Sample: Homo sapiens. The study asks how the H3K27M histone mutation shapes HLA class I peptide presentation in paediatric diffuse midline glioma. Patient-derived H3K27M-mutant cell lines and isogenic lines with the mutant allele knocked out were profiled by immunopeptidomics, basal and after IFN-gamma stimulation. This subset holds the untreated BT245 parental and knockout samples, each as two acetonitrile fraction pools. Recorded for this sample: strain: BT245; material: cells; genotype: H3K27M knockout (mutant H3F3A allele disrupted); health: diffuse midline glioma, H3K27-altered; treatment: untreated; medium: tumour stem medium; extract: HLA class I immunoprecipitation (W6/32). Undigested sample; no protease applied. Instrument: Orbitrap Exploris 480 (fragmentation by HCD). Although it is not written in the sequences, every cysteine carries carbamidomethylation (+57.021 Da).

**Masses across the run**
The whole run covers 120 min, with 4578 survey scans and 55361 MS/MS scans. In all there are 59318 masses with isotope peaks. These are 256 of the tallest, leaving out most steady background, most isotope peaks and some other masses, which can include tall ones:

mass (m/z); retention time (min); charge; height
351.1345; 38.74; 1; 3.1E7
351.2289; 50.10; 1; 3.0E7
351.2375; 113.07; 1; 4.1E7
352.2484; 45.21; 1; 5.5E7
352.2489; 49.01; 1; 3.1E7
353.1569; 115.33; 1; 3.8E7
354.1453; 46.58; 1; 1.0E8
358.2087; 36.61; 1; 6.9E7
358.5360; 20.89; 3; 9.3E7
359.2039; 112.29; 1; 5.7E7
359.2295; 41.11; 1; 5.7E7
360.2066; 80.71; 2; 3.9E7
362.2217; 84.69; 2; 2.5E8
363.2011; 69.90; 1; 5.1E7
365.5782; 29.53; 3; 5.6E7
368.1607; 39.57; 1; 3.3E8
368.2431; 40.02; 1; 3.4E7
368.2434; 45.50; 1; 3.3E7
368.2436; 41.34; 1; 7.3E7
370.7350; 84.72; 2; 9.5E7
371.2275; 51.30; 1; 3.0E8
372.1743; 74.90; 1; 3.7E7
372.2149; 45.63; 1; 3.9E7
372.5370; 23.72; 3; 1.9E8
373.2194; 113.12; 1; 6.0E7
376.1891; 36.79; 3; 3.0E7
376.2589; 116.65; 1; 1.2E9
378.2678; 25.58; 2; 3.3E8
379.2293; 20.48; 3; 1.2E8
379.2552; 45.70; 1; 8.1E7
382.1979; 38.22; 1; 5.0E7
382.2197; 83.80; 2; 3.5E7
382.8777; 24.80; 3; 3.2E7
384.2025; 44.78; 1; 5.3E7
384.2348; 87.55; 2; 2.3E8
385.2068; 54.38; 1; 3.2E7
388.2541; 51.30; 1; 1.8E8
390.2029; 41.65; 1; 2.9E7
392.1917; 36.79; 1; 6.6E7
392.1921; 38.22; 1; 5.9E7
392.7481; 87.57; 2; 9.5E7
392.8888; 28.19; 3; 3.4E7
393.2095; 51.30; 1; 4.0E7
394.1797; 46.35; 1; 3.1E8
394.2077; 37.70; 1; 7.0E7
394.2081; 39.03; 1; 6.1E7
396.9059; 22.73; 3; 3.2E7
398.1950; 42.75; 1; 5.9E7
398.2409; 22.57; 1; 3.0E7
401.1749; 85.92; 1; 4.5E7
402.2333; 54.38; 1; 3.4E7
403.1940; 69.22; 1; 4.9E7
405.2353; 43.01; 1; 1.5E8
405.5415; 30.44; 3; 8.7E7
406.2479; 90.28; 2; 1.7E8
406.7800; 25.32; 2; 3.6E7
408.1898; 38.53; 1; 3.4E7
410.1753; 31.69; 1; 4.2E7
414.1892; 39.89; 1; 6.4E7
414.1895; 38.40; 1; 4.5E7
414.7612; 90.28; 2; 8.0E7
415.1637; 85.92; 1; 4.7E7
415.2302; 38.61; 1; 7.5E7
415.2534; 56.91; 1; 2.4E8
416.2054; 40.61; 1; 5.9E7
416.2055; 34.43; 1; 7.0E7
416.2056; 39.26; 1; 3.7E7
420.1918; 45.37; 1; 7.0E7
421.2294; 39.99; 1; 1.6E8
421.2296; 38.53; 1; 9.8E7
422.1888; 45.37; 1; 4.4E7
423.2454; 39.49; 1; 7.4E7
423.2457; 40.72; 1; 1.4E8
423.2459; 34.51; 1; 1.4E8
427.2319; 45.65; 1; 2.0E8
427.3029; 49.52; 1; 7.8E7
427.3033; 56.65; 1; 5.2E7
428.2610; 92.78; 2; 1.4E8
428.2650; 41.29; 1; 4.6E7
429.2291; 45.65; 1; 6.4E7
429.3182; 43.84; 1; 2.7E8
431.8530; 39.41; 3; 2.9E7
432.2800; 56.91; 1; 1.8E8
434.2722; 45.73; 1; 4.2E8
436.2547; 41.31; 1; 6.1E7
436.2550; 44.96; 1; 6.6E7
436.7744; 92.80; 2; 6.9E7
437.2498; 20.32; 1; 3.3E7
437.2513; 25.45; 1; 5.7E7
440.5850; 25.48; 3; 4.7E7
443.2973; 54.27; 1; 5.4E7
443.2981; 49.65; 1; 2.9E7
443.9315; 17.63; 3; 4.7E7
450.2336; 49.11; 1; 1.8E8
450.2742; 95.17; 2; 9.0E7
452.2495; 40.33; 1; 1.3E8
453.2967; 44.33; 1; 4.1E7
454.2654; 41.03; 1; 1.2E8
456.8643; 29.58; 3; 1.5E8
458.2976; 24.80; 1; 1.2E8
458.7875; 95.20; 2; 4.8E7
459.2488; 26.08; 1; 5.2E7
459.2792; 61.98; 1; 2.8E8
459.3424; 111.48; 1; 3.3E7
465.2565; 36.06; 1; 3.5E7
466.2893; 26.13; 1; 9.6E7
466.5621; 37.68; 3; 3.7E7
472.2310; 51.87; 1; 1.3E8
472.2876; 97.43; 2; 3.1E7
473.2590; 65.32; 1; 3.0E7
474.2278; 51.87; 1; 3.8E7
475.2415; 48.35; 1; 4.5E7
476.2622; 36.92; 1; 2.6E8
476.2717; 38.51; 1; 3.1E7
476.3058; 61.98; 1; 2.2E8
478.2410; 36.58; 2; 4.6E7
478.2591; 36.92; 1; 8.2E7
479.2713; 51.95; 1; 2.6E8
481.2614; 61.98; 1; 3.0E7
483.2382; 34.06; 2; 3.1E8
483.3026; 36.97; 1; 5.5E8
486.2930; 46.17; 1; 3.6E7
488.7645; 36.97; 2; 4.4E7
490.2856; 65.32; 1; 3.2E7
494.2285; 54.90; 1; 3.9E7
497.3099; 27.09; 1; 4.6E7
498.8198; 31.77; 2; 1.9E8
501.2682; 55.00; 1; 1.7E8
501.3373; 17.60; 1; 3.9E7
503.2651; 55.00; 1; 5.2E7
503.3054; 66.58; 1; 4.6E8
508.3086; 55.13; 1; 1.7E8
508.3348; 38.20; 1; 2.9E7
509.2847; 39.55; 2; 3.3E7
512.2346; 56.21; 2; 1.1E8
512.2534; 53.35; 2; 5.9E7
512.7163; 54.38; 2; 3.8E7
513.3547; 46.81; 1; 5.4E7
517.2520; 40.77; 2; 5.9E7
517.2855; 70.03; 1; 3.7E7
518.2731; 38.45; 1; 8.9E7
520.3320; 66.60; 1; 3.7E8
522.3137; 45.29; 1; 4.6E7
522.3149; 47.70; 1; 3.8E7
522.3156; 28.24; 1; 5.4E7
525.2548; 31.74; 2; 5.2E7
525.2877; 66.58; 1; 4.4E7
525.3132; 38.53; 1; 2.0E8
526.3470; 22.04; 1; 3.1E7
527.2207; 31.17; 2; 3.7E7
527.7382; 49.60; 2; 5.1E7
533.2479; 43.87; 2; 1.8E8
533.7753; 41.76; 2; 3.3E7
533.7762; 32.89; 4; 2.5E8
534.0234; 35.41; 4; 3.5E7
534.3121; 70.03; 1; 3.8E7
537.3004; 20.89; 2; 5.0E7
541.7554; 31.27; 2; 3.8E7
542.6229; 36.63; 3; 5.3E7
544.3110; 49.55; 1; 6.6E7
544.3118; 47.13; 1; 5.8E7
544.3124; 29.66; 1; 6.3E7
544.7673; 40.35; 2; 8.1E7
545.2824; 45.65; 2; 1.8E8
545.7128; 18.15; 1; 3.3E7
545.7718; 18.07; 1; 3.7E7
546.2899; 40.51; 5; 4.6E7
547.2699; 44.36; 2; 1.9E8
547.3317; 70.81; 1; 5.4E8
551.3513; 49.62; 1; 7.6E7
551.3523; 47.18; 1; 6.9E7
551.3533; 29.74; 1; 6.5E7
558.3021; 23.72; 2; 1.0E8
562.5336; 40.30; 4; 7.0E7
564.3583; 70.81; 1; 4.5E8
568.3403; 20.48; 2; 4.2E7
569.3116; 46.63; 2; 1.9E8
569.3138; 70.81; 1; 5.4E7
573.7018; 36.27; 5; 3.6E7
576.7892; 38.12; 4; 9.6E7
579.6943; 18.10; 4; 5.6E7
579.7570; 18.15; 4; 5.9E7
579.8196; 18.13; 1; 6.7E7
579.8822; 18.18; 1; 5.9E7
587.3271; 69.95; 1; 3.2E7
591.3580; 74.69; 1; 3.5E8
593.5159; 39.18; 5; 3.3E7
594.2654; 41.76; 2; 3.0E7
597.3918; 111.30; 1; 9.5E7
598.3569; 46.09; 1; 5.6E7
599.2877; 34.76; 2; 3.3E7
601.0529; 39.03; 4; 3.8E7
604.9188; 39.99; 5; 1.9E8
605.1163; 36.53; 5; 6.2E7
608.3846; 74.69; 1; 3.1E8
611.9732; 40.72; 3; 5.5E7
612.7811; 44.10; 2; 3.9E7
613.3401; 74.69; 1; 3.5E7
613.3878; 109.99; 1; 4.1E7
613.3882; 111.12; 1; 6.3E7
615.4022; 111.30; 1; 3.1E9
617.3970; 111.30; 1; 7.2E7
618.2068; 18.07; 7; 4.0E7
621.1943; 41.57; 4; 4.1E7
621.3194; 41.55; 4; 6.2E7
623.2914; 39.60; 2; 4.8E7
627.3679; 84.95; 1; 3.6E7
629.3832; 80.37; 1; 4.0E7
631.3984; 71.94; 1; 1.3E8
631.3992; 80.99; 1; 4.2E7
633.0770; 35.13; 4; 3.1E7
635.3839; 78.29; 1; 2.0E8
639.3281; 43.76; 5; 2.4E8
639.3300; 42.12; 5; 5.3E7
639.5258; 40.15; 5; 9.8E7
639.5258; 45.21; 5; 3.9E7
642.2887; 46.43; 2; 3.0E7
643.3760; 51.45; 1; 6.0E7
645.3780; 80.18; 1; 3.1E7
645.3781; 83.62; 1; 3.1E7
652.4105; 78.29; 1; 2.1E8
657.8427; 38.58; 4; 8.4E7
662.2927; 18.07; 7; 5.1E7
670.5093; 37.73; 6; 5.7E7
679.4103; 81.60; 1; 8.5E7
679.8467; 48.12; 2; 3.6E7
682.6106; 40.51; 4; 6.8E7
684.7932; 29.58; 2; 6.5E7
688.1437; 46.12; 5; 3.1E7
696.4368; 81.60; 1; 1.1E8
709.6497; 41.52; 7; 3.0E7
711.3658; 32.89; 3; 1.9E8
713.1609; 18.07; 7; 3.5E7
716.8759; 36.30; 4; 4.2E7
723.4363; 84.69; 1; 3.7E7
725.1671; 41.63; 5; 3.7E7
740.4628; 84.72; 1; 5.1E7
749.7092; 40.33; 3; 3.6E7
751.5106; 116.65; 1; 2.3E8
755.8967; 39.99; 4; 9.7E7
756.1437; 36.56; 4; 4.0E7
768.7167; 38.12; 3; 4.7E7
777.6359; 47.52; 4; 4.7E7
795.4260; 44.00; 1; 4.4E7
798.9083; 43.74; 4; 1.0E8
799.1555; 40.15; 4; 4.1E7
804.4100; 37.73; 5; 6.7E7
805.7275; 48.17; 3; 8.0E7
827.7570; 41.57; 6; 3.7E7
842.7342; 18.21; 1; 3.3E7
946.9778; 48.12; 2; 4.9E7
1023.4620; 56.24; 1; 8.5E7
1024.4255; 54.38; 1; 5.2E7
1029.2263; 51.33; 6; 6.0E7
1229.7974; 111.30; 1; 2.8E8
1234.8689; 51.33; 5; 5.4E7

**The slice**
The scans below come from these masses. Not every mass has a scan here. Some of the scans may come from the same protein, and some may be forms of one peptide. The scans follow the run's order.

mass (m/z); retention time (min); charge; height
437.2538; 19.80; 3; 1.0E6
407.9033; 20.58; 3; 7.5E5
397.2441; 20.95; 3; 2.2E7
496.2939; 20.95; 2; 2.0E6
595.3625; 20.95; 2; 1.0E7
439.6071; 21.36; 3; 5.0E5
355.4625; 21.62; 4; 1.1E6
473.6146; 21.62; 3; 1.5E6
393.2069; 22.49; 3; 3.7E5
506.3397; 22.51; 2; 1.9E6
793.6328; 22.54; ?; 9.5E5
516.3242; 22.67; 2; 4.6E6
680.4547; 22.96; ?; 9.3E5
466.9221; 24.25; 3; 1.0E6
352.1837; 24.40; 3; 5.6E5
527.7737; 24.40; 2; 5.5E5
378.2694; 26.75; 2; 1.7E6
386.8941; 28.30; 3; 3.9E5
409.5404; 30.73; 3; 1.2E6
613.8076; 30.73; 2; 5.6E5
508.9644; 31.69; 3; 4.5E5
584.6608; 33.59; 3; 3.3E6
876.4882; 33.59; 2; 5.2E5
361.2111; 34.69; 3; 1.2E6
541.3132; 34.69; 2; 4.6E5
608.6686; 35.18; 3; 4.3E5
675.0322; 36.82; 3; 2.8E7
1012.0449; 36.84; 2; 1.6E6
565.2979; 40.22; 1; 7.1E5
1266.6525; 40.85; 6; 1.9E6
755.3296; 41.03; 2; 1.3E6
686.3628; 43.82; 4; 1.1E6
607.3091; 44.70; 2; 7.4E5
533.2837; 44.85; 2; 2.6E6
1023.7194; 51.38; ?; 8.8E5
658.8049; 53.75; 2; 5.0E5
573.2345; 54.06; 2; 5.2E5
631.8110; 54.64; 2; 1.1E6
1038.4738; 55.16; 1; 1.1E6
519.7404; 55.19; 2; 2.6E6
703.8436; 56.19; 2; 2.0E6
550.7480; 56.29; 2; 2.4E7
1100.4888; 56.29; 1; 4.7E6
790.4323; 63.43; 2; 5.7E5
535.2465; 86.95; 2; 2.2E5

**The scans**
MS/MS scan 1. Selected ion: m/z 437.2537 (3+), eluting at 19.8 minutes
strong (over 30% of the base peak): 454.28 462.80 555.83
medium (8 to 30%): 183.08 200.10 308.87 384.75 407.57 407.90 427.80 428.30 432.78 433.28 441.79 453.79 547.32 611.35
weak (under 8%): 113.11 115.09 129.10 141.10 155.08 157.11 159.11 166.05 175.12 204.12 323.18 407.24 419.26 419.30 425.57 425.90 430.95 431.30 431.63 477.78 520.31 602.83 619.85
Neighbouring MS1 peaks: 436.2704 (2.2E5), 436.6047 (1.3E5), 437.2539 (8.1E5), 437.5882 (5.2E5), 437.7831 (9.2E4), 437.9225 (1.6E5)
What each peak is:
y7++	462.80
y7-NH3++	454.28
y9++	555.83
y10-NH3++	611.35
b2+	200.10
b2-NH3+	183.08
y9-NH3++	547.32
y1+	175.12
y8++	520.31
y1-H2O+	157.11
y10++	619.85
Top hit: AQADPLVRRQR (confident)
Source protein: Caprin-1 (CAPRIN1, Q14444)

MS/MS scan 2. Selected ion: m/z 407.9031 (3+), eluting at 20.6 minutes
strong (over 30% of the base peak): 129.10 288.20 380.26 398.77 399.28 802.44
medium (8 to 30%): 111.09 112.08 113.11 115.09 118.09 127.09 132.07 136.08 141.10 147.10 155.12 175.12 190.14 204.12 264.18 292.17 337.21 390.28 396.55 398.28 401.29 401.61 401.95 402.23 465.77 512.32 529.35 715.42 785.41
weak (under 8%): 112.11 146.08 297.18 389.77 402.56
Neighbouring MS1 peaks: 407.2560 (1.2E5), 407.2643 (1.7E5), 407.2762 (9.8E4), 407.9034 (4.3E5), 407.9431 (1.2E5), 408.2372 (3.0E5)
What each peak is:
y7+	802.44
y2+	288.20
y3+	401.29
y1+	175.12
y7-NH3+	785.41
imm. Y	136.08
y4+	529.35
precursor-NH3+++	402.23
y8++	465.77
y4-NH3+	512.32
b2+	292.17
y6+	715.42
Top hit: KYKSGEQILR (confident)
Source protein: Actin-related protein 6 (ACTR6, Q9GZN1)

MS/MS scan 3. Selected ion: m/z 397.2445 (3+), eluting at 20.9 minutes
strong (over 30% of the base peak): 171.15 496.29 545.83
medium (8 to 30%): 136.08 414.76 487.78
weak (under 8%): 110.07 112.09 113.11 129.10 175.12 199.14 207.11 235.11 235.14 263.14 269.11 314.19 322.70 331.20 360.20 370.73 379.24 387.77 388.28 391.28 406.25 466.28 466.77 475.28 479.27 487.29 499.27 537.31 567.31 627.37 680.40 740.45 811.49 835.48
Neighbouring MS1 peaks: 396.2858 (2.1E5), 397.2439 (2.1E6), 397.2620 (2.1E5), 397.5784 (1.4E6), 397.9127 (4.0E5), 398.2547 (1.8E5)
What each peak is:
y8++	496.29
y9++	545.83
a2+	171.15
y7++	414.76
y8-NH3++	487.78
imm. Y	136.08
b2+	199.14
y6++	379.24
int YA-CO	207.11
y1+	175.12
int YA	235.11
y7-NH3++	406.25
y5-NH3+	627.37
y6-NH3+	740.45
y9-NH3++	537.31
y4-NH3+	499.27
y6-NH3++	370.73
y7-NH3+	811.49
y3+	360.20
imm. R-NH3	112.09
int VY-CO	235.14
int VY	263.14
y8+++	331.20
y5++	322.70
y5-NH3++	314.19
Top hit: VVYALKRQGR (confident)
Source protein: Histone H4 (H4C1, P62805)

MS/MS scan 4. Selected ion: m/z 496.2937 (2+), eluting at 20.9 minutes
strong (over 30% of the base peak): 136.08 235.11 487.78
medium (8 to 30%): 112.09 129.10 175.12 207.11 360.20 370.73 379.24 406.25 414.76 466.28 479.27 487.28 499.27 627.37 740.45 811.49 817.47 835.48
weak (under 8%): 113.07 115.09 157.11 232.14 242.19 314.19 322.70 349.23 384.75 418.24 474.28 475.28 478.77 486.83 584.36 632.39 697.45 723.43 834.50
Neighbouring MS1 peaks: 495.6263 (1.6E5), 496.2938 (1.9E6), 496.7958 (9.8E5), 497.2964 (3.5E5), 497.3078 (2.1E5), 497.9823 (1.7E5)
Against scan 3, the neutral mass is about 198.14 Da lighter. Recurring here: that scan's y1+, y3+, y5++, y6++ and y7++.
What each peak is:
precursor-NH3++	487.78
imm. Y	136.08
b2+	235.11
a2+	207.11
y6-NH3+	740.45
y5-NH3+	627.37
y1+	175.12
y6-NH3++	370.73
y7-NH3++	406.25
y4-NH3+	499.27
y3+	360.20
y7++	414.76
b7+	817.47
imm. R-NH3	112.09
y7-NH3+	811.49
y6++	379.24
y5-NH3++	314.19
y5++	322.70
b5+	632.39
y1-H2O+	157.11
int LK	242.19
y2+	232.14
Top hit: YALKRQGR (confident)
Source protein: Histone H4 (H4C1, P62805)

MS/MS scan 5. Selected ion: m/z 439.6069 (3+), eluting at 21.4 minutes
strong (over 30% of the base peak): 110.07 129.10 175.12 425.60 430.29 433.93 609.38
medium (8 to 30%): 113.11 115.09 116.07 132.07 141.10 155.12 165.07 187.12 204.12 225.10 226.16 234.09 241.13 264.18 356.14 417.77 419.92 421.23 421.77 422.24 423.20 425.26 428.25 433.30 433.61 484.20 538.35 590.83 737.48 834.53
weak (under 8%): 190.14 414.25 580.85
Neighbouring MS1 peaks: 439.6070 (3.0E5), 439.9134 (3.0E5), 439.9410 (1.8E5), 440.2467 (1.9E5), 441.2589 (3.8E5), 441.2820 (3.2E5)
What each peak is: nothing assigned
Top hit: not identified
Seems to contain ions of: HSMQPKALIHR (3+), giving y1+ 175.12, b2+ 225.10, b3+ 356.14, b4+ 484.20, y4+ 538.35, y5+ 609.38, y6+ 737.48, y7+ 834.53

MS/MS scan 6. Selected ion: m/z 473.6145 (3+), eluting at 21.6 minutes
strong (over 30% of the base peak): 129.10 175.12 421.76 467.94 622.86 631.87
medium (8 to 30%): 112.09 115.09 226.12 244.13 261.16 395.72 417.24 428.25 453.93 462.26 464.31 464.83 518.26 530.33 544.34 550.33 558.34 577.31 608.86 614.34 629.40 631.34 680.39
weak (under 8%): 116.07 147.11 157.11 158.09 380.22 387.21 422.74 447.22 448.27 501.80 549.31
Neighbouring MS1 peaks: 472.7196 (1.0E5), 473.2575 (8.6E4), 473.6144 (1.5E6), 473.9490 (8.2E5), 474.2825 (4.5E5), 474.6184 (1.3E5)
What each peak is:
precursor-NH3+++	467.94
y7++	421.76
y1+	175.12
y10++	631.87
b10++	622.86
b4+	577.31
y5+	629.40
y4+	530.33
b6++	395.72
y9++	550.33
imm. R-NH3	112.09
y3+	417.24
b9++	558.34
b10-NH3++	614.34
a4+	549.31
b8++	501.80
y1-H2O+	157.11
b3+	448.27
y1-NH3+	158.09
b6-NH3++	387.21
Top hit: RYKEGRVILER (confident)
Source protein: Protein yippee-like 5 (YPEL5, P62699)

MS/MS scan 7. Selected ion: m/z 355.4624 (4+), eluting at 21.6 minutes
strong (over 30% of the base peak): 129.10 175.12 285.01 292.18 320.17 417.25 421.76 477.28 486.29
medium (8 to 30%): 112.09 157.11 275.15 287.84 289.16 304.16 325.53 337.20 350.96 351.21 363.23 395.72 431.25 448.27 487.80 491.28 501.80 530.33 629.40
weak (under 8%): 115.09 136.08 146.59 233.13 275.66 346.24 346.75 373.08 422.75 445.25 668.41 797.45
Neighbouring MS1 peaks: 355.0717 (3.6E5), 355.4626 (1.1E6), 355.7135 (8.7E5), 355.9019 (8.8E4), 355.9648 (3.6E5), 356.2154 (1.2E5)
The same neutral mass as scan 6, in a different charge state and at about the same time. Recurring here: scan 6's b3+, b6++, b8++, y1+, y3+, y4+, y5+ and y7++.
What each peak is:
y8++	486.29
y7++	421.76
b2+	320.17
a2+	292.18
y1+	175.12
y3+	417.25
y8-H2O++	477.28
y2+	304.16
y1-H2O+	157.11
b3+	448.27
imm. R-NH3	112.09
y4+	530.33
precursor-NH3++++	351.21
b6++	395.72
precursor-H2O++++	350.96
b4++	289.16
y5+	629.40
b8++	501.80
b7++	445.25
imm. Y	136.08
Top hit: RYKEGRVILER (confident)
Source protein: Protein yippee-like 5 (YPEL5, P62699)

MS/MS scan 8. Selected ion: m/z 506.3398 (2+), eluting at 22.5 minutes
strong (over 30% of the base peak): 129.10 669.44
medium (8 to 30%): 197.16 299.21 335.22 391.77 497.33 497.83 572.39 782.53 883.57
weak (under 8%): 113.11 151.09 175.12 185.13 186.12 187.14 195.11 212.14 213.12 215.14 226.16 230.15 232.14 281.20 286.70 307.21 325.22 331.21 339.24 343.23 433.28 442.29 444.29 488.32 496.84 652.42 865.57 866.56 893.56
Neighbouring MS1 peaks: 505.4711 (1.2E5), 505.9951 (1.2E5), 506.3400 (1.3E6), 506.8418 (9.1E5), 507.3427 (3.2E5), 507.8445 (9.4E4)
What each peak is:
y6+	669.44
y8+	883.57
y7+	782.53
y6++	335.22
precursor-NH3++	497.83
y7++	391.77
precursor-H2O++	497.33
y5+	572.39
y4+	444.29
b3+	343.23
y8++	442.29
int PK	226.16
b2+	230.15
int TL-CO	187.14
y6-NH3+	652.42
b2-H2O+	212.14
b3-H2O+	325.22
y1+	175.12
y3+	331.21
y8-H2O+	865.57
b2-NH3+	213.12
y8-H2O++	433.28
y2+	232.14
y5++	286.70
int TL	215.14
int LPK	339.24
Top hit: KTLPKIVGR (confident)
Source protein: Condensin complex subunit 3 (NCAPG, Q9BPX3)

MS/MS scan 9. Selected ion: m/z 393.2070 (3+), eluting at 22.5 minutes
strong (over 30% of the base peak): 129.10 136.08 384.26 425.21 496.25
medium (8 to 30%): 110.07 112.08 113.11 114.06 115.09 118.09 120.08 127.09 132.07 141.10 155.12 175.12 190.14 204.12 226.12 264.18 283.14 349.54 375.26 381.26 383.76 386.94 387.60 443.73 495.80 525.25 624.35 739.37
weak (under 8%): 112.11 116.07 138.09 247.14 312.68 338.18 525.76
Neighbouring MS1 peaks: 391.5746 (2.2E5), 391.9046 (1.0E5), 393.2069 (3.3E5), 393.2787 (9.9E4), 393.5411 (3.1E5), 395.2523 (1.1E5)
What each peak is:
y4+	496.25
y3+	425.21
imm. Y	136.08
imm. F	120.08
y6+	739.37
y1+	175.12
y5+	624.35
y7++	443.73
y8++	525.25
y5++	312.68
y2+	338.18
Top hit: KYFDKASYR (confident)
Source protein: Transketolase (TKT, P29401)

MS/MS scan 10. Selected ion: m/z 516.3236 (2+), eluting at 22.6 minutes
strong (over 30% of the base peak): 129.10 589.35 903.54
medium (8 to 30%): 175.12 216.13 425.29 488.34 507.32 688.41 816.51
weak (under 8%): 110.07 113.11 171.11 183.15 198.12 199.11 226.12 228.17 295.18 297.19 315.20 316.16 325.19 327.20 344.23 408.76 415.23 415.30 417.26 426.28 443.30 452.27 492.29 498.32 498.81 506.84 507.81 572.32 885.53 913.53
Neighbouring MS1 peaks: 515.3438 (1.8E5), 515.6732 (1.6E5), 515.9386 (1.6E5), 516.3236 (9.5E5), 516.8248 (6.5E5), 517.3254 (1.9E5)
What each peak is:
y5+	589.35
y8+	903.54
y6+	688.41
y7+	816.51
b4-H2O+	425.29
b2+	216.13
y1+	175.12
precursor-H2O++	507.32
precursor-NH3++	507.81
int SKV	315.20
b2-H2O+	198.12
b3+	344.23
b4+	443.30
y5-NH3+	572.32
a4+	415.30
b6-H2O++	297.19
y8-H2O+	885.53
int KV	228.17
y5++	295.18
int PAF	316.16
b3-NH3+	327.20
y4+	492.29
b2-NH3+	199.11
y7++	408.76
int VPAF	415.23
y8++	452.27
Top hit: KSKVPAFVR (confident)
Source protein: Phosphatidylinositol transfer protein beta isoform (PITPNB, P48739)

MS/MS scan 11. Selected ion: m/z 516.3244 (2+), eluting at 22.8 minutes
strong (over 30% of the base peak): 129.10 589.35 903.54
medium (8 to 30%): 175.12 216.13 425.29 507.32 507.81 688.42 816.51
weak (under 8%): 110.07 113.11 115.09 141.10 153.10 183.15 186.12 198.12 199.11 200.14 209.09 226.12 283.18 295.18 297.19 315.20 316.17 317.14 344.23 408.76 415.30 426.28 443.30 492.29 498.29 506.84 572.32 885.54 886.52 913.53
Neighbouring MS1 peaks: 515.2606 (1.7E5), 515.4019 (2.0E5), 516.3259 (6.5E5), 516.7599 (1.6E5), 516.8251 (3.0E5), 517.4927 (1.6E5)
Same precursor as scan 10 and at about the same time. Shared peaks include scan 10's y1+, y4+, y5+, y5++, y6+, y7+, y7++ and y8+.
What each peak is:
y5+	589.35
y8+	903.54
y6+	688.42
y7+	816.51
b4-H2O+	425.29
b2+	216.13
precursor-NH3++	507.81
precursor-H2O++	507.32
y1+	175.12
b2-H2O+	198.12
b4+	443.30
int SKV	315.20
b3+	344.23
b6-H2O++	297.19
y8-H2O+	885.54
y5-NH3+	572.32
a4+	415.30
y5++	295.18
b2-NH3+	199.11
int PAF	316.17
y8-NH3+	886.52
y4+	492.29
y7++	408.76
Top hit: KSKVPAFVR (confident)
Source protein: Phosphatidylinositol transfer protein beta isoform (PITPNB, P48739)

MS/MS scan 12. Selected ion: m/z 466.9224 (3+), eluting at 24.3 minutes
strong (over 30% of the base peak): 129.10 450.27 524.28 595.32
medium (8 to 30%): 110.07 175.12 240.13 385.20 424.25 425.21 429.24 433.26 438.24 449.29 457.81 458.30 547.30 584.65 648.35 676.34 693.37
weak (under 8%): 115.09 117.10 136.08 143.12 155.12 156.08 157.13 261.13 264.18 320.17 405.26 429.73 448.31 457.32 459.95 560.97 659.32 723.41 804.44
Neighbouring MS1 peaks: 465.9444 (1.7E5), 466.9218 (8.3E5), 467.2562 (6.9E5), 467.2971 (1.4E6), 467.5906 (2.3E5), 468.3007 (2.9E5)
What each peak is:
y5+	595.32
y4+	524.28
b5+	676.34
y3+	425.21
b4+	547.30
a5+	648.35
b7++	438.24
y1+	175.12
b3+	433.26
b7-H2O++	429.24
y6+	723.41
b5-NH3+	659.32
b7-NH3++	429.73
imm. Y	136.08
b2+	320.17
a3+	405.26
b6+	804.44
Top hit: RYLNEKAVSYR (confident)
Source protein: Phosphatidylinositol-binding clathrin assembly protein (PICALM, Q13492)

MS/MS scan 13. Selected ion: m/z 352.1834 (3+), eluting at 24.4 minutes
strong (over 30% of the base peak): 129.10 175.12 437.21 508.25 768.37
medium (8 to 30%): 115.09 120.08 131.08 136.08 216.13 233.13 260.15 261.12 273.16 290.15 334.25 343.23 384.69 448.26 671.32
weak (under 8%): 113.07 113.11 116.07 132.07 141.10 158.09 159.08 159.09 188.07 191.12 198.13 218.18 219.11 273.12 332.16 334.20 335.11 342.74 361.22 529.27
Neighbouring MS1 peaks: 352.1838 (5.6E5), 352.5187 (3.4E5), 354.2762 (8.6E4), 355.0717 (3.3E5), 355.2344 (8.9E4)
What each peak is:
y6+	768.37
y1+	175.12
y3+	437.21
y4+	508.25
imm. F	120.08
y6++	384.69
y5+	671.32
y2+	290.15
int PY-CO	233.13
int SK	216.13
int PY	261.12
imm. Y	136.08
a2+	131.08
int PYA	332.16
y2-NH3+	273.12
int SK-H2O	198.13
y1-NH3+	158.09
b2+	159.08
y3++	219.11
b5-H2O+	529.27
Top hit: ASKPYAFDR (confident)
Source protein: Kinesin-1 heavy chain (KIF5B, P33176)

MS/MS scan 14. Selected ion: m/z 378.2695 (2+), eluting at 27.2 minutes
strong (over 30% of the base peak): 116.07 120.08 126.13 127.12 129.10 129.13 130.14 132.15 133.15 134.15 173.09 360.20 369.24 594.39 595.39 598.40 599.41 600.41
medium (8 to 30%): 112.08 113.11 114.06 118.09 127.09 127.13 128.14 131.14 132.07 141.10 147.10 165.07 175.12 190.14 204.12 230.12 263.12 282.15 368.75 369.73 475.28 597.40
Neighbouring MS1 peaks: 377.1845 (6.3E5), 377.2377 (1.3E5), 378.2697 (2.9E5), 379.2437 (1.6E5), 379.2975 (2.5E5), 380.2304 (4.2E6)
What each peak is: nothing assigned
Top hit: unassigned

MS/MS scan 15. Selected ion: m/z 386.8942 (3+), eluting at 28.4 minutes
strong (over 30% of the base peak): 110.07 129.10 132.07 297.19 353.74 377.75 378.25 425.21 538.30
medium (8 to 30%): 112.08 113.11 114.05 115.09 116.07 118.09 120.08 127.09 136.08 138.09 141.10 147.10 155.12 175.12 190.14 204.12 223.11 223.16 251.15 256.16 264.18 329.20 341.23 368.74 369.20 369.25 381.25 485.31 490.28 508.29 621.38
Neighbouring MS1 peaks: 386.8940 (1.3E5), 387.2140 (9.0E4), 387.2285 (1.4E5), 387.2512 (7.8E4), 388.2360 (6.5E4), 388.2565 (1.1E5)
What each peak is:
y3+	425.21
y4+	538.30
imm. H	110.07
y1+	175.12
b2+	251.15
imm. Y	136.08
b4+	508.29
a2+	223.16
b4-H2O+	490.28
b5+	621.38
Top hit: HLKEIISYR (probable)
Source protein: Actin-related protein 6 (ACTR6, Q9GZN1)

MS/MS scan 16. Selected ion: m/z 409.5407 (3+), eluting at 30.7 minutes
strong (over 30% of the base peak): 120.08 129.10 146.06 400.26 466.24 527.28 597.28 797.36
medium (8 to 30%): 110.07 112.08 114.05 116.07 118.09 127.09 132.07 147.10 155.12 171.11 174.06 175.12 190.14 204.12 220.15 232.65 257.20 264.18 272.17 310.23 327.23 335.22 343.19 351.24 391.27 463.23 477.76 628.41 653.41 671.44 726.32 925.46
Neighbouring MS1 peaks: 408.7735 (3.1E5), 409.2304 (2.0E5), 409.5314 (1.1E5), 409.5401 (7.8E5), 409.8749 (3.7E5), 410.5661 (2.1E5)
What each peak is:
a1+	146.06
y4+	466.24
y7+	797.36
y5+	597.28
y9++	527.28
imm. F	120.08
y6+	726.32
y8+	925.46
b1+	174.06
y8++	463.23
Top hit: [+42.0106]-MKKAEMGRFS (confident)
Source protein: Sodium-coupled neutral amino acid symporter 2 (SLC38A2, Q96QD8)

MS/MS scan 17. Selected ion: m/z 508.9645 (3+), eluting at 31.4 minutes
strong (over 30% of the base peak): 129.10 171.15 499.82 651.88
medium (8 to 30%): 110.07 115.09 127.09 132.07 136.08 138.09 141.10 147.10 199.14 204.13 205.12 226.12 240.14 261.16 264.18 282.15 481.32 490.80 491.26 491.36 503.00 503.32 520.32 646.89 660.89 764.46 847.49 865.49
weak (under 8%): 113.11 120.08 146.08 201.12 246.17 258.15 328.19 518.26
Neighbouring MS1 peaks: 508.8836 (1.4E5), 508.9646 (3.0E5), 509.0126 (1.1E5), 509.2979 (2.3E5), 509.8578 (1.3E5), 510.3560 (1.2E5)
What each peak is:
b13-H2O++	651.88
a2+	171.15
b10++	520.32
b2+	199.14
b13++	660.89
int PPS	282.15
y2+	205.12
b3+	328.19
Top hit: VVEKTAAARLPPSVS (likely)
Source protein: Multivesicular body subunit 12A (MVB12A, Q96EY5), if the peptide is right

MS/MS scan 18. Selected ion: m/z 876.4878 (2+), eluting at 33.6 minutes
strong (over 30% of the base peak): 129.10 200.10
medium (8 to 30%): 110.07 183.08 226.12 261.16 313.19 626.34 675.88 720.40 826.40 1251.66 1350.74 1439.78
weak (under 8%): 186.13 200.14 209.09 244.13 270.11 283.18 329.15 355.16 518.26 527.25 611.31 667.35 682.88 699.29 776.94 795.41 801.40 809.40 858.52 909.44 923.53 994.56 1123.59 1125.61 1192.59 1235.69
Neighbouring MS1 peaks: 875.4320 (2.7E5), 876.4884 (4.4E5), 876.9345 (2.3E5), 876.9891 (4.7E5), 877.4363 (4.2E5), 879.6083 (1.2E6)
What each peak is:
b2+	200.10
y13++	720.40
y13+	1439.78
b3+	313.19
b2-NH3+	183.08
b6+	667.35
int AEQ	329.15
b7+	795.41
b11+	1235.69
y14++	776.94
int PQEQK	611.31
int PQE	355.16
Top hit: AQLPQEQKAKIAEQVA (probable)
Source protein: Catenin alpha-1 (CTNNA1, P35221)

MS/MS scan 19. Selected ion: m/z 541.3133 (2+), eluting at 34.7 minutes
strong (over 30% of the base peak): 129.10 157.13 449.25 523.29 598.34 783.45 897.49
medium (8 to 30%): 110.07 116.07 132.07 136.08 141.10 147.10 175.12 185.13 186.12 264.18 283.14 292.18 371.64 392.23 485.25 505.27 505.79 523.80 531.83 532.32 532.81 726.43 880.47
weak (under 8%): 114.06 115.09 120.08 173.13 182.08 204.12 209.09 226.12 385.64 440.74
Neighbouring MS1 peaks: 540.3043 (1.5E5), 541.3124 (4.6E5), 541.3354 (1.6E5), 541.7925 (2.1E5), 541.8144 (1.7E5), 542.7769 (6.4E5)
What each peak is:
a2+	157.13
y7+	897.49
y4+	598.34
y6+	783.45
y7++	449.25
y3+	485.25
b2+	185.13
y7-NH3+	880.47
y5+	726.43
imm. Y	136.08
y1+	175.12
y8++	505.79
y6++	392.23
int GK	186.12
imm. F	120.08
y7-NH3++	440.74
Top hit: ALNGKIYFR (confident)
Source protein: Ribosome production factor 2 homolog (RPF2, Q9H7B2)

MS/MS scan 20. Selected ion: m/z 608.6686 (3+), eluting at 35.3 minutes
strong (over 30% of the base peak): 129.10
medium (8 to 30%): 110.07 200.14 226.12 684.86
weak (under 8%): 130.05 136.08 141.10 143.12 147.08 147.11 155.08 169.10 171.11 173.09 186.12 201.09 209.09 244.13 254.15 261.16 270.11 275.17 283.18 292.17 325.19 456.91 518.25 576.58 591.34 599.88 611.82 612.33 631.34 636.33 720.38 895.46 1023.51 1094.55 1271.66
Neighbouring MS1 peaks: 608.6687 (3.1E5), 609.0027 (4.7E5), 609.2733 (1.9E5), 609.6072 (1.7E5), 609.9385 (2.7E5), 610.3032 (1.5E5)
What each peak is:
y13++	684.86
y2+	275.17
b2+	171.11
y12++	636.33
y1+	147.08
y14++	720.38
y12+	1271.66
y1-NH3+	130.05
a2+	143.12
Top hit: LGLTAPPGSKEAEVQAKQ (probable)
Source protein: Adapter SH3BGRL (SH3BGRL, O75368)

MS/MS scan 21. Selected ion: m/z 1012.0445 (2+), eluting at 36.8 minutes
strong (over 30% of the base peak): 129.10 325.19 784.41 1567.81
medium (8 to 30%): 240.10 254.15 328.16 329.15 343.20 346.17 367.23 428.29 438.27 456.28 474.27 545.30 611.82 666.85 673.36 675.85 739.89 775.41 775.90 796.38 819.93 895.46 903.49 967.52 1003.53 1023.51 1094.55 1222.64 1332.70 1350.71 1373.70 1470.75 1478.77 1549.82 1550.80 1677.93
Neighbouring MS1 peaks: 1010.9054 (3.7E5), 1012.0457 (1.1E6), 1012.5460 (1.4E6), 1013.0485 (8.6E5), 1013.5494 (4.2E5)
Compared with scan 20, the neutral mass is about 199.09 Da heavier. Shifted by that mass, divided by the ion's charge: that scan's y1+ to 346.17 (y3+ here), y2+ to 474.27 (y4+ here), y12+ to 1470.75 (y14+ here), y13++ to 784.41 (y15++ here), y14++ to 819.93 (y16++ here).
What each peak is:
y15++	784.41
y15+	1567.81
int GLTA	343.20
y15-NH3++	775.90
b15++	739.89
y14+	1470.75
b5+	456.28
b14+	1350.71
b15+	1478.77
b5-H2O+	438.27
y4+	474.27
y15-NH3+	1550.80
b18++	903.49
y3-H2O+	328.16
b14-H2O++	666.85
b4-H2O+	367.23
y5+	545.30
y3-NH3+	329.15
b16+	1549.82
a5+	428.29
b19++	967.52
y3+	346.17
precursor-NH3++	1003.53
b17+	1677.93
y16++	819.93
b16++	775.41
y13+	1373.70
y6+	673.36
b14-H2O+	1332.70
Top hit: LGLTAPPGSKEAEVQAKQQA (confident)
Source protein: Adapter SH3BGRL (SH3BGRL, O75368)

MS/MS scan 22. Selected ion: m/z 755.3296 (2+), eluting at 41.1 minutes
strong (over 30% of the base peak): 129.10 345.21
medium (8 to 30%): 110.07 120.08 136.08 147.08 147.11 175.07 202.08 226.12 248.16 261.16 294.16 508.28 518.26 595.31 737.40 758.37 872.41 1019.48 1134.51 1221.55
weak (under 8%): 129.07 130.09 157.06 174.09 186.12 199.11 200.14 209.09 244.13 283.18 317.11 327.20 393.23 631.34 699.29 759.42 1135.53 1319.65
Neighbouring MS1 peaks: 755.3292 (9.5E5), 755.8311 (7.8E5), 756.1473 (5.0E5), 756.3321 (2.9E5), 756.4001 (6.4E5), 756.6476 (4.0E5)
What each peak is:
y1-H2O+	129.10
y3+	345.21
y7+	872.41
y4+	508.28
y8+	1019.48
y5+	595.31
y9+	1134.51
a2+	147.08
y1+	147.11
int SN	202.08
y6+	758.37
y10+	1221.55
b2+	175.07
imm. Y	136.08
y2+	248.16
imm. F	120.08
y1-NH3+	130.09
b2-H2O+	157.06
int PT	199.11
int SN-CO	174.09
y3-H2O+	327.20
int NSD	317.11
Top hit: SSNSDFNYSYPTK (confident)
Source protein: Sodium-coupled neutral amino acid symporter 2 (SLC38A2, Q96QD8)

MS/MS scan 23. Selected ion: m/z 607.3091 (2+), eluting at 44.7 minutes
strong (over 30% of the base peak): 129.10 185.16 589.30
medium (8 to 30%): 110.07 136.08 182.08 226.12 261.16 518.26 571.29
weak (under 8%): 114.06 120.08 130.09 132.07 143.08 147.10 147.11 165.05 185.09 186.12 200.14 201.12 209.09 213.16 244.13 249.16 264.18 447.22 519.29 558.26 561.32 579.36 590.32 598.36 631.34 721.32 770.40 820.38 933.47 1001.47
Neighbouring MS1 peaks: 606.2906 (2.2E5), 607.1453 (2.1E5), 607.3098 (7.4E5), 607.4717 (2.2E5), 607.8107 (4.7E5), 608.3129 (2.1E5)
What each peak is:
a2+	185.16
imm. Y	136.08
y1+	182.08
b8+	933.47
b7+	770.40
b2+	213.16
int KQYV	519.29
Top hit: VIDDAKQYVY (probable)
Source protein: Inactive phospholipase D5 (PLD5, Q8N7P1)

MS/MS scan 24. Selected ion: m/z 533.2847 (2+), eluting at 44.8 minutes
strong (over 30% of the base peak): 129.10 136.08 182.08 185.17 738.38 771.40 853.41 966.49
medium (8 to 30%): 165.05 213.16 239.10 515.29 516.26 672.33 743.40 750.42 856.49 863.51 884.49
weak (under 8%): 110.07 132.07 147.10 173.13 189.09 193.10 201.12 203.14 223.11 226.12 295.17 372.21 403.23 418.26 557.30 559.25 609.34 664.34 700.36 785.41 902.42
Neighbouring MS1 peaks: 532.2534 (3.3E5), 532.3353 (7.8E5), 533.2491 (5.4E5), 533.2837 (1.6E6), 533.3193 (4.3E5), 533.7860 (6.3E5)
What each peak is:
y7+	853.41
imm. Y	136.08
a2+	185.17
y1+	182.08
y8+	966.49
b7+	771.40
y6+	738.38
b8+	884.49
b2+	213.16
a8+	856.49
a7+	743.40
y2+	295.17
y5+	609.34
b6+	700.36
Top hit: VLDERSALY (confident)
Source protein: SAM and SH3 domain-containing protein 1 (SASH1, O94885)

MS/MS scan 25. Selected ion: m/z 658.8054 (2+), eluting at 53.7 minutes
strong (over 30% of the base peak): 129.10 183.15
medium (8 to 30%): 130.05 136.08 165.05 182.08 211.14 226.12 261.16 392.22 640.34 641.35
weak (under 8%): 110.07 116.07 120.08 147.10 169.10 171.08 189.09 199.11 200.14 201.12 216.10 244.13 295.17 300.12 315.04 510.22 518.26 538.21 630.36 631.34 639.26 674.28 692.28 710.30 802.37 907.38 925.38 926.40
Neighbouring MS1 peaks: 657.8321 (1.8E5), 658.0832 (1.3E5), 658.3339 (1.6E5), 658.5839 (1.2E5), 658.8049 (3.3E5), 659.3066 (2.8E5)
What each peak is:
y3+	392.22
imm. Y	136.08
y1+	182.08
y2+	295.17
b2+	189.09
b7+	710.30
b9+	925.38
b9-H2O+	907.38
b2-H2O+	171.08
b5+	538.21
b6+	639.26
a5+	510.22
b3-H2O+	300.12
Top hit: TSEGYTASQPLY (confident)
Source protein: Caprin-1 (CAPRIN1, Q14444)

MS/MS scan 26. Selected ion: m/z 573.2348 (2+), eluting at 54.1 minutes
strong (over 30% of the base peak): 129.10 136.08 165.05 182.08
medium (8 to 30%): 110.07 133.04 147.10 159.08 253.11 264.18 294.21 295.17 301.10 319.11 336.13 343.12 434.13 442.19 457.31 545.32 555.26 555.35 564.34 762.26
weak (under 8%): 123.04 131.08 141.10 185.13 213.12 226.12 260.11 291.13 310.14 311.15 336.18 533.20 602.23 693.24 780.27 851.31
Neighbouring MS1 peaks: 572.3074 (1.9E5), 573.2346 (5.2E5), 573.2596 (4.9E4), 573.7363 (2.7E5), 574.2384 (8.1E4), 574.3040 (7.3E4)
What each peak is:
y1+	182.08
imm. Y	136.08
y2+	295.17
int CSA	319.11
int CSA-H2O	301.10
b2+	159.08
imm. C(cam)	133.04
b4+	434.13
b7-H2O+	762.26
a2+	131.08
int CV	260.11
b7+	780.27
b8+	851.31
int AL	185.13
b6+	693.24
b5+	533.20
Top hit: ASDCVCSALY (confident)
Source protein: Transportin-3 (TNPO3, Q9Y5L0)

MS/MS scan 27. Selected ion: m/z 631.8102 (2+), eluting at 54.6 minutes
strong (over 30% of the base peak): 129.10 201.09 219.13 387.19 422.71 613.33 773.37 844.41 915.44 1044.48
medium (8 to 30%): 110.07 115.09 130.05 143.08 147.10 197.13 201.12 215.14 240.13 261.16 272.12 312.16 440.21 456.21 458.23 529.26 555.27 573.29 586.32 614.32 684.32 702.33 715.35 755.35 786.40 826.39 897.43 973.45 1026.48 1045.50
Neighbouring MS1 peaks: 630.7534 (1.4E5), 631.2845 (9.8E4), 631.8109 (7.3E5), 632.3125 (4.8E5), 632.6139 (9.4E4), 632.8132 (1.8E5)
What each peak is:
b7+	773.37
b8+	844.41
y2+	219.13
int EA	201.09
b3+	387.19
b10+	1044.48
b9+	915.44
b8++	422.71
b6+	702.33
b8-H2O+	826.39
y2-H2O+	201.12
b9++	458.23
b5-H2O+	555.27
b1+	130.05
b7-H2O+	755.35
b9-H2O+	897.43
b4-H2O+	456.21
int AA	143.08
b5+	573.29
b10-H2O+	1026.48
int EAA	272.12
int AA-CO	115.09
b6-H2O+	684.32
Top hit: [+42.0106]-SEKSVEAAAELS (confident)
Source protein: Parathymosin (PTMS, P20962)

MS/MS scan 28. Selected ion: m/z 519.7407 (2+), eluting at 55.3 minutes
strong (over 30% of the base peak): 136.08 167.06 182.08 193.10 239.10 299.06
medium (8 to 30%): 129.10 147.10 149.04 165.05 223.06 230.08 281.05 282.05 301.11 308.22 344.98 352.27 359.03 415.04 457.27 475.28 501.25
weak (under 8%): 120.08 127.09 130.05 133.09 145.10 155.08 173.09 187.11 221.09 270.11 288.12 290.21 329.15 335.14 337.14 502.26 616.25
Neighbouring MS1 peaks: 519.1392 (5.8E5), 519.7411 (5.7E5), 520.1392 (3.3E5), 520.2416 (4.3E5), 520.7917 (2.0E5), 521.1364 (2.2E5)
What each peak is:
y1+	182.08
y2+	239.10
imm. Y	136.08
int NDA	301.11
a2+	145.10
b3+	288.12
b6+	616.25
b3-H2O+	270.11
int DVN	329.15
b2-H2O+	155.08
b2+	173.09
Top hit: ATDVNDALGY (confident)
Source protein: Collagen alpha-1(VI) chain (COL6A1, P12109)

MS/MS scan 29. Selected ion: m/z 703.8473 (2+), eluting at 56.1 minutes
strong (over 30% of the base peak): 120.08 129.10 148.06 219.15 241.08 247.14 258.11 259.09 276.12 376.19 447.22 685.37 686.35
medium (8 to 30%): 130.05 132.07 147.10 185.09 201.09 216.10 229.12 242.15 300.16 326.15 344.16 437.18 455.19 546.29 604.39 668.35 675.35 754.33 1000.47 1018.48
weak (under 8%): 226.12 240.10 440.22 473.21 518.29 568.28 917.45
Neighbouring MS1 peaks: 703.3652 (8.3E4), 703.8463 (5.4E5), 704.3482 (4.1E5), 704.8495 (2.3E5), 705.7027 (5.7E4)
What each peak is:
y2-H2O+	258.11
a2+	219.15
y2-NH3+	259.09
b2+	247.14
imm. F	120.08
b4+	447.22
y2+	276.12
y1+	148.06
b3+	376.19
b5+	546.29
int VEA	300.16
int LQ	242.15
y1-H2O+	130.05
b9-H2O+	1000.47
int VE	229.12
b9+	1018.48
int NT	216.10
int EA	201.09
a5+	518.29
Top hit: FVEAVEQNTLQE (confident)
Source protein: SH3 domain-binding glutamic acid-rich-like protein 3 (SH3BGRL3, Q9H299)

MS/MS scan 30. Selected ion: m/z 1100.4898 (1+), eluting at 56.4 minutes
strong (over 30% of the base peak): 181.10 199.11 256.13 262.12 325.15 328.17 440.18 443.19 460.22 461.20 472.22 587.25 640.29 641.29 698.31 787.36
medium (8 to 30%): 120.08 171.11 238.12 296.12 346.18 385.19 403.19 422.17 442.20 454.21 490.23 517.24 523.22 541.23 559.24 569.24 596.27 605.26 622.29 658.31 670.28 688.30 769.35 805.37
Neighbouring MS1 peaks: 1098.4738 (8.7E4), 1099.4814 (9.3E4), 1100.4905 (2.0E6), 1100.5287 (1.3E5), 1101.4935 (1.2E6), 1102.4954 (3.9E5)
What each peak is:
y5+	641.29
b7-H2O+	640.29
b8-H2O+	787.36
int PTF-H2O	328.17
y6+	698.31
y3+	443.19
int GPT	256.13
int GPT-H2O	238.12
int PTF	346.18
imm. F	120.08
y2+	296.12
b8+	805.37
b5-H2O+	442.20
b7+	658.31
Top hit: VTDSGPTFNY (probable)
Source protein: DNA topoisomerase 2-alpha (TOP2A, P11388)

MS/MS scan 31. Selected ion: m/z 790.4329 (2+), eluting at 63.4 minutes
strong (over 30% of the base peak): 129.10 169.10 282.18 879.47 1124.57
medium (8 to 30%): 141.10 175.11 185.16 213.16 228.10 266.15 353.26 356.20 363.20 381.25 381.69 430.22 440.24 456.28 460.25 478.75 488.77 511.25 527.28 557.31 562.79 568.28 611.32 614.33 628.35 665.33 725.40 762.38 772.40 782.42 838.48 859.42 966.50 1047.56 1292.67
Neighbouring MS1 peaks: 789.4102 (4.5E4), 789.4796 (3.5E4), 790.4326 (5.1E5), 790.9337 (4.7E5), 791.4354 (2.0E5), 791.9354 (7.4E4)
What each peak is:
b13+	1124.57
int PAL	282.18
int PPPPPA	557.31
b15+	1292.67
b7+	568.28
y5+	456.28
int PPA	266.15
y2+	175.11
b9+	762.38
b6+	511.25
int PPPPA	460.25
int PPPA	363.20
int PALV	381.25
b3-H2O+	228.10
b8+	665.33
Top hit: ASSPPAGPPPPPAPALVG (probable)
Source protein: Mitochondrial import receptor subunit TOM40 homolog (TOMM40, O96008)

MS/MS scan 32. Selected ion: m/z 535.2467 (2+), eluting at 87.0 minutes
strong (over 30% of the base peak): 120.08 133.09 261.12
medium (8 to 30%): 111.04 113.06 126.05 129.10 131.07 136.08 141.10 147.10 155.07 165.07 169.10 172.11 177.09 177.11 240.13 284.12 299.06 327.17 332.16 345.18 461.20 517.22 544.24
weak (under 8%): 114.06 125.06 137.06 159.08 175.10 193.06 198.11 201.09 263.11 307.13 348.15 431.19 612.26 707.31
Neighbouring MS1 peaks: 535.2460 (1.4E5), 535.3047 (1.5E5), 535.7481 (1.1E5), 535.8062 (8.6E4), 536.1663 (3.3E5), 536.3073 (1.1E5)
What each peak is:
imm. F	120.08
b2+	261.12
b3+	332.16
y4+	345.18
b5-H2O+	544.24
y2+	177.09
int PA	169.10
int PAA	240.13
b4+	461.20
y4-H2O+	327.17
imm. Y	136.08
int PA-CO	141.10
b6-H2O+	707.31
y2-H2O+	159.08
int FAE	348.15
b1+	114.06
int AE	201.09
Top hit: [+42.0106]-AFAETYPAAS (probable)
Source protein: Adenylosuccinate synthetase isozyme 2 (ADSS2, P30520)

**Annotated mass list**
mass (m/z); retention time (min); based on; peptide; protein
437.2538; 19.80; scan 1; AQADPLVRRQR; CAPRIN1
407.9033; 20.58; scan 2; KYKSGEQILR; ACTR6
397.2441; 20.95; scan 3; VVYALKRQGR; H4C1
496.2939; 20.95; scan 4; YALKRQGR; H4C1
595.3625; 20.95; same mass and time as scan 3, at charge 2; VVYALKRQGR; H4C1
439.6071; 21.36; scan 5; unassigned; -
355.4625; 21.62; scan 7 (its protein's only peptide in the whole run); RYKEGRVILER; YPEL5 (rests on one peptide)
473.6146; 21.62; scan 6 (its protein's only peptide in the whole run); RYKEGRVILER; YPEL5 (rests on one peptide)
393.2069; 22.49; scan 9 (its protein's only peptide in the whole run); KYFDKASYR; TKT (rests on one peptide)
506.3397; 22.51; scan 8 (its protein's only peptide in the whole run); KTLPKIVGR; NCAPG (rests on one peptide)
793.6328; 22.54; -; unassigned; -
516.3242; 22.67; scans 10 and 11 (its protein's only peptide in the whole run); KSKVPAFVR; PITPNB (rests on one peptide)
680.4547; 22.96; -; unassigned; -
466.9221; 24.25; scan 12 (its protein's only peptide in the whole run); RYLNEKAVSYR; PICALM (rests on one peptide)
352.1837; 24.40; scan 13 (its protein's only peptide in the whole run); ASKPYAFDR; KIF5B (rests on one peptide)
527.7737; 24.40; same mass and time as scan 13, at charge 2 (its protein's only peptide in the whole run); ASKPYAFDR; KIF5B (rests on one peptide)
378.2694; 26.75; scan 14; unassigned; -
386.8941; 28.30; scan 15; HLKEIISYR; ACTR6
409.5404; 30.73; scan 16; [+42.0106]-MKKAEMGRFS; SLC38A2
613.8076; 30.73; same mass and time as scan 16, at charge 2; [+42.0106]-MKKAEMGRFS; SLC38A2
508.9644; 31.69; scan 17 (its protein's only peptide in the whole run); VVEKTAAARLPPSVS (uncertain); MVB12A, if the peptide is right (rests on one peptide)
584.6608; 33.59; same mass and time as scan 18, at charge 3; AQLPQEQKAKIAEQVA; CTNNA1
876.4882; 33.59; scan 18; AQLPQEQKAKIAEQVA; CTNNA1
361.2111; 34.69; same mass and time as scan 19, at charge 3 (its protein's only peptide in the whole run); ALNGKIYFR; RPF2 (rests on one peptide)
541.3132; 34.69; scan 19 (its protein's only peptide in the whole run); ALNGKIYFR; RPF2 (rests on one peptide)
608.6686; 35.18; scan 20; LGLTAPPGSKEAEVQAKQ; SH3BGRL
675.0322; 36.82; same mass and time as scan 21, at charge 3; LGLTAPPGSKEAEVQAKQQA; SH3BGRL
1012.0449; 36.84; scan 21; LGLTAPPGSKEAEVQAKQQA; SH3BGRL
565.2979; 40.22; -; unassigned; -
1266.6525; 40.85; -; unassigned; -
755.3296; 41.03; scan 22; SSNSDFNYSYPTK; SLC38A2
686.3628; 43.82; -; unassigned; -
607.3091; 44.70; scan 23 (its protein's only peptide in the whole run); VIDDAKQYVY; PLD5 (rests on one peptide)
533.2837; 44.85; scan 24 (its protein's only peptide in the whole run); VLDERSALY; SASH1 (rests on one peptide)
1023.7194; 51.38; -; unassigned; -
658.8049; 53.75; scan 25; TSEGYTASQPLY; CAPRIN1
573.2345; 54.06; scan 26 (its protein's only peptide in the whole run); ASDCVCSALY; TNPO3 (rests on one peptide)
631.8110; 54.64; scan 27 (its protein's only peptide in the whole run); [+42.0106]-SEKSVEAAAELS; PTMS (rests on one peptide)
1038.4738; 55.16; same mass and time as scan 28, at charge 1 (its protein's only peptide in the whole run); ATDVNDALGY; COL6A1 (rests on one peptide)
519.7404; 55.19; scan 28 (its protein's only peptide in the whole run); ATDVNDALGY; COL6A1 (rests on one peptide)
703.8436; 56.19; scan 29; FVEAVEQNTLQE; SH3BGRL3
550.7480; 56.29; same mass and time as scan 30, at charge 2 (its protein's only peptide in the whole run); VTDSGPTFNY; TOP2A (rests on one peptide)
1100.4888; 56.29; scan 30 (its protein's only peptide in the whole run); VTDSGPTFNY; TOP2A (rests on one peptide)
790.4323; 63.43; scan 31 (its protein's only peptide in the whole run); ASSPPAGPPPPPAPALVG; TOMM40 (rests on one peptide)
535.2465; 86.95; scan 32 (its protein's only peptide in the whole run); [+42.0106]-AFAETYPAAS; ADSS2 (rests on one peptide)

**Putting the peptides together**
- Scans 1 and 25: 2 peptides of Caprin-1 (CAPRIN1, Q14444). These scans cover residues 348-358 and 438-449 of its 709 residues.
- Scans 2 and 15: 2 peptides of Actin-related protein 6 (ACTR6, Q9GZN1). These scans cover residues 183-191 and 260-269 of its 396 residues.
- Scans 3 and 4: 2 peptides of Histone H4 (H4C1, P62805). These scans cover residues 87-96 of its 103 residues.
- Scans 16 and 22: 2 peptides of Sodium-coupled neutral amino acid symporter 2 (SLC38A2, Q96QD8). These scans cover residues 1-10 and 21-33 of its 506 residues.
- Scans 20 and 21: 2 peptides of Adapter SH3BGRL (SH3BGRL, O75368). These scans cover residues 95-114 of its 114 residues.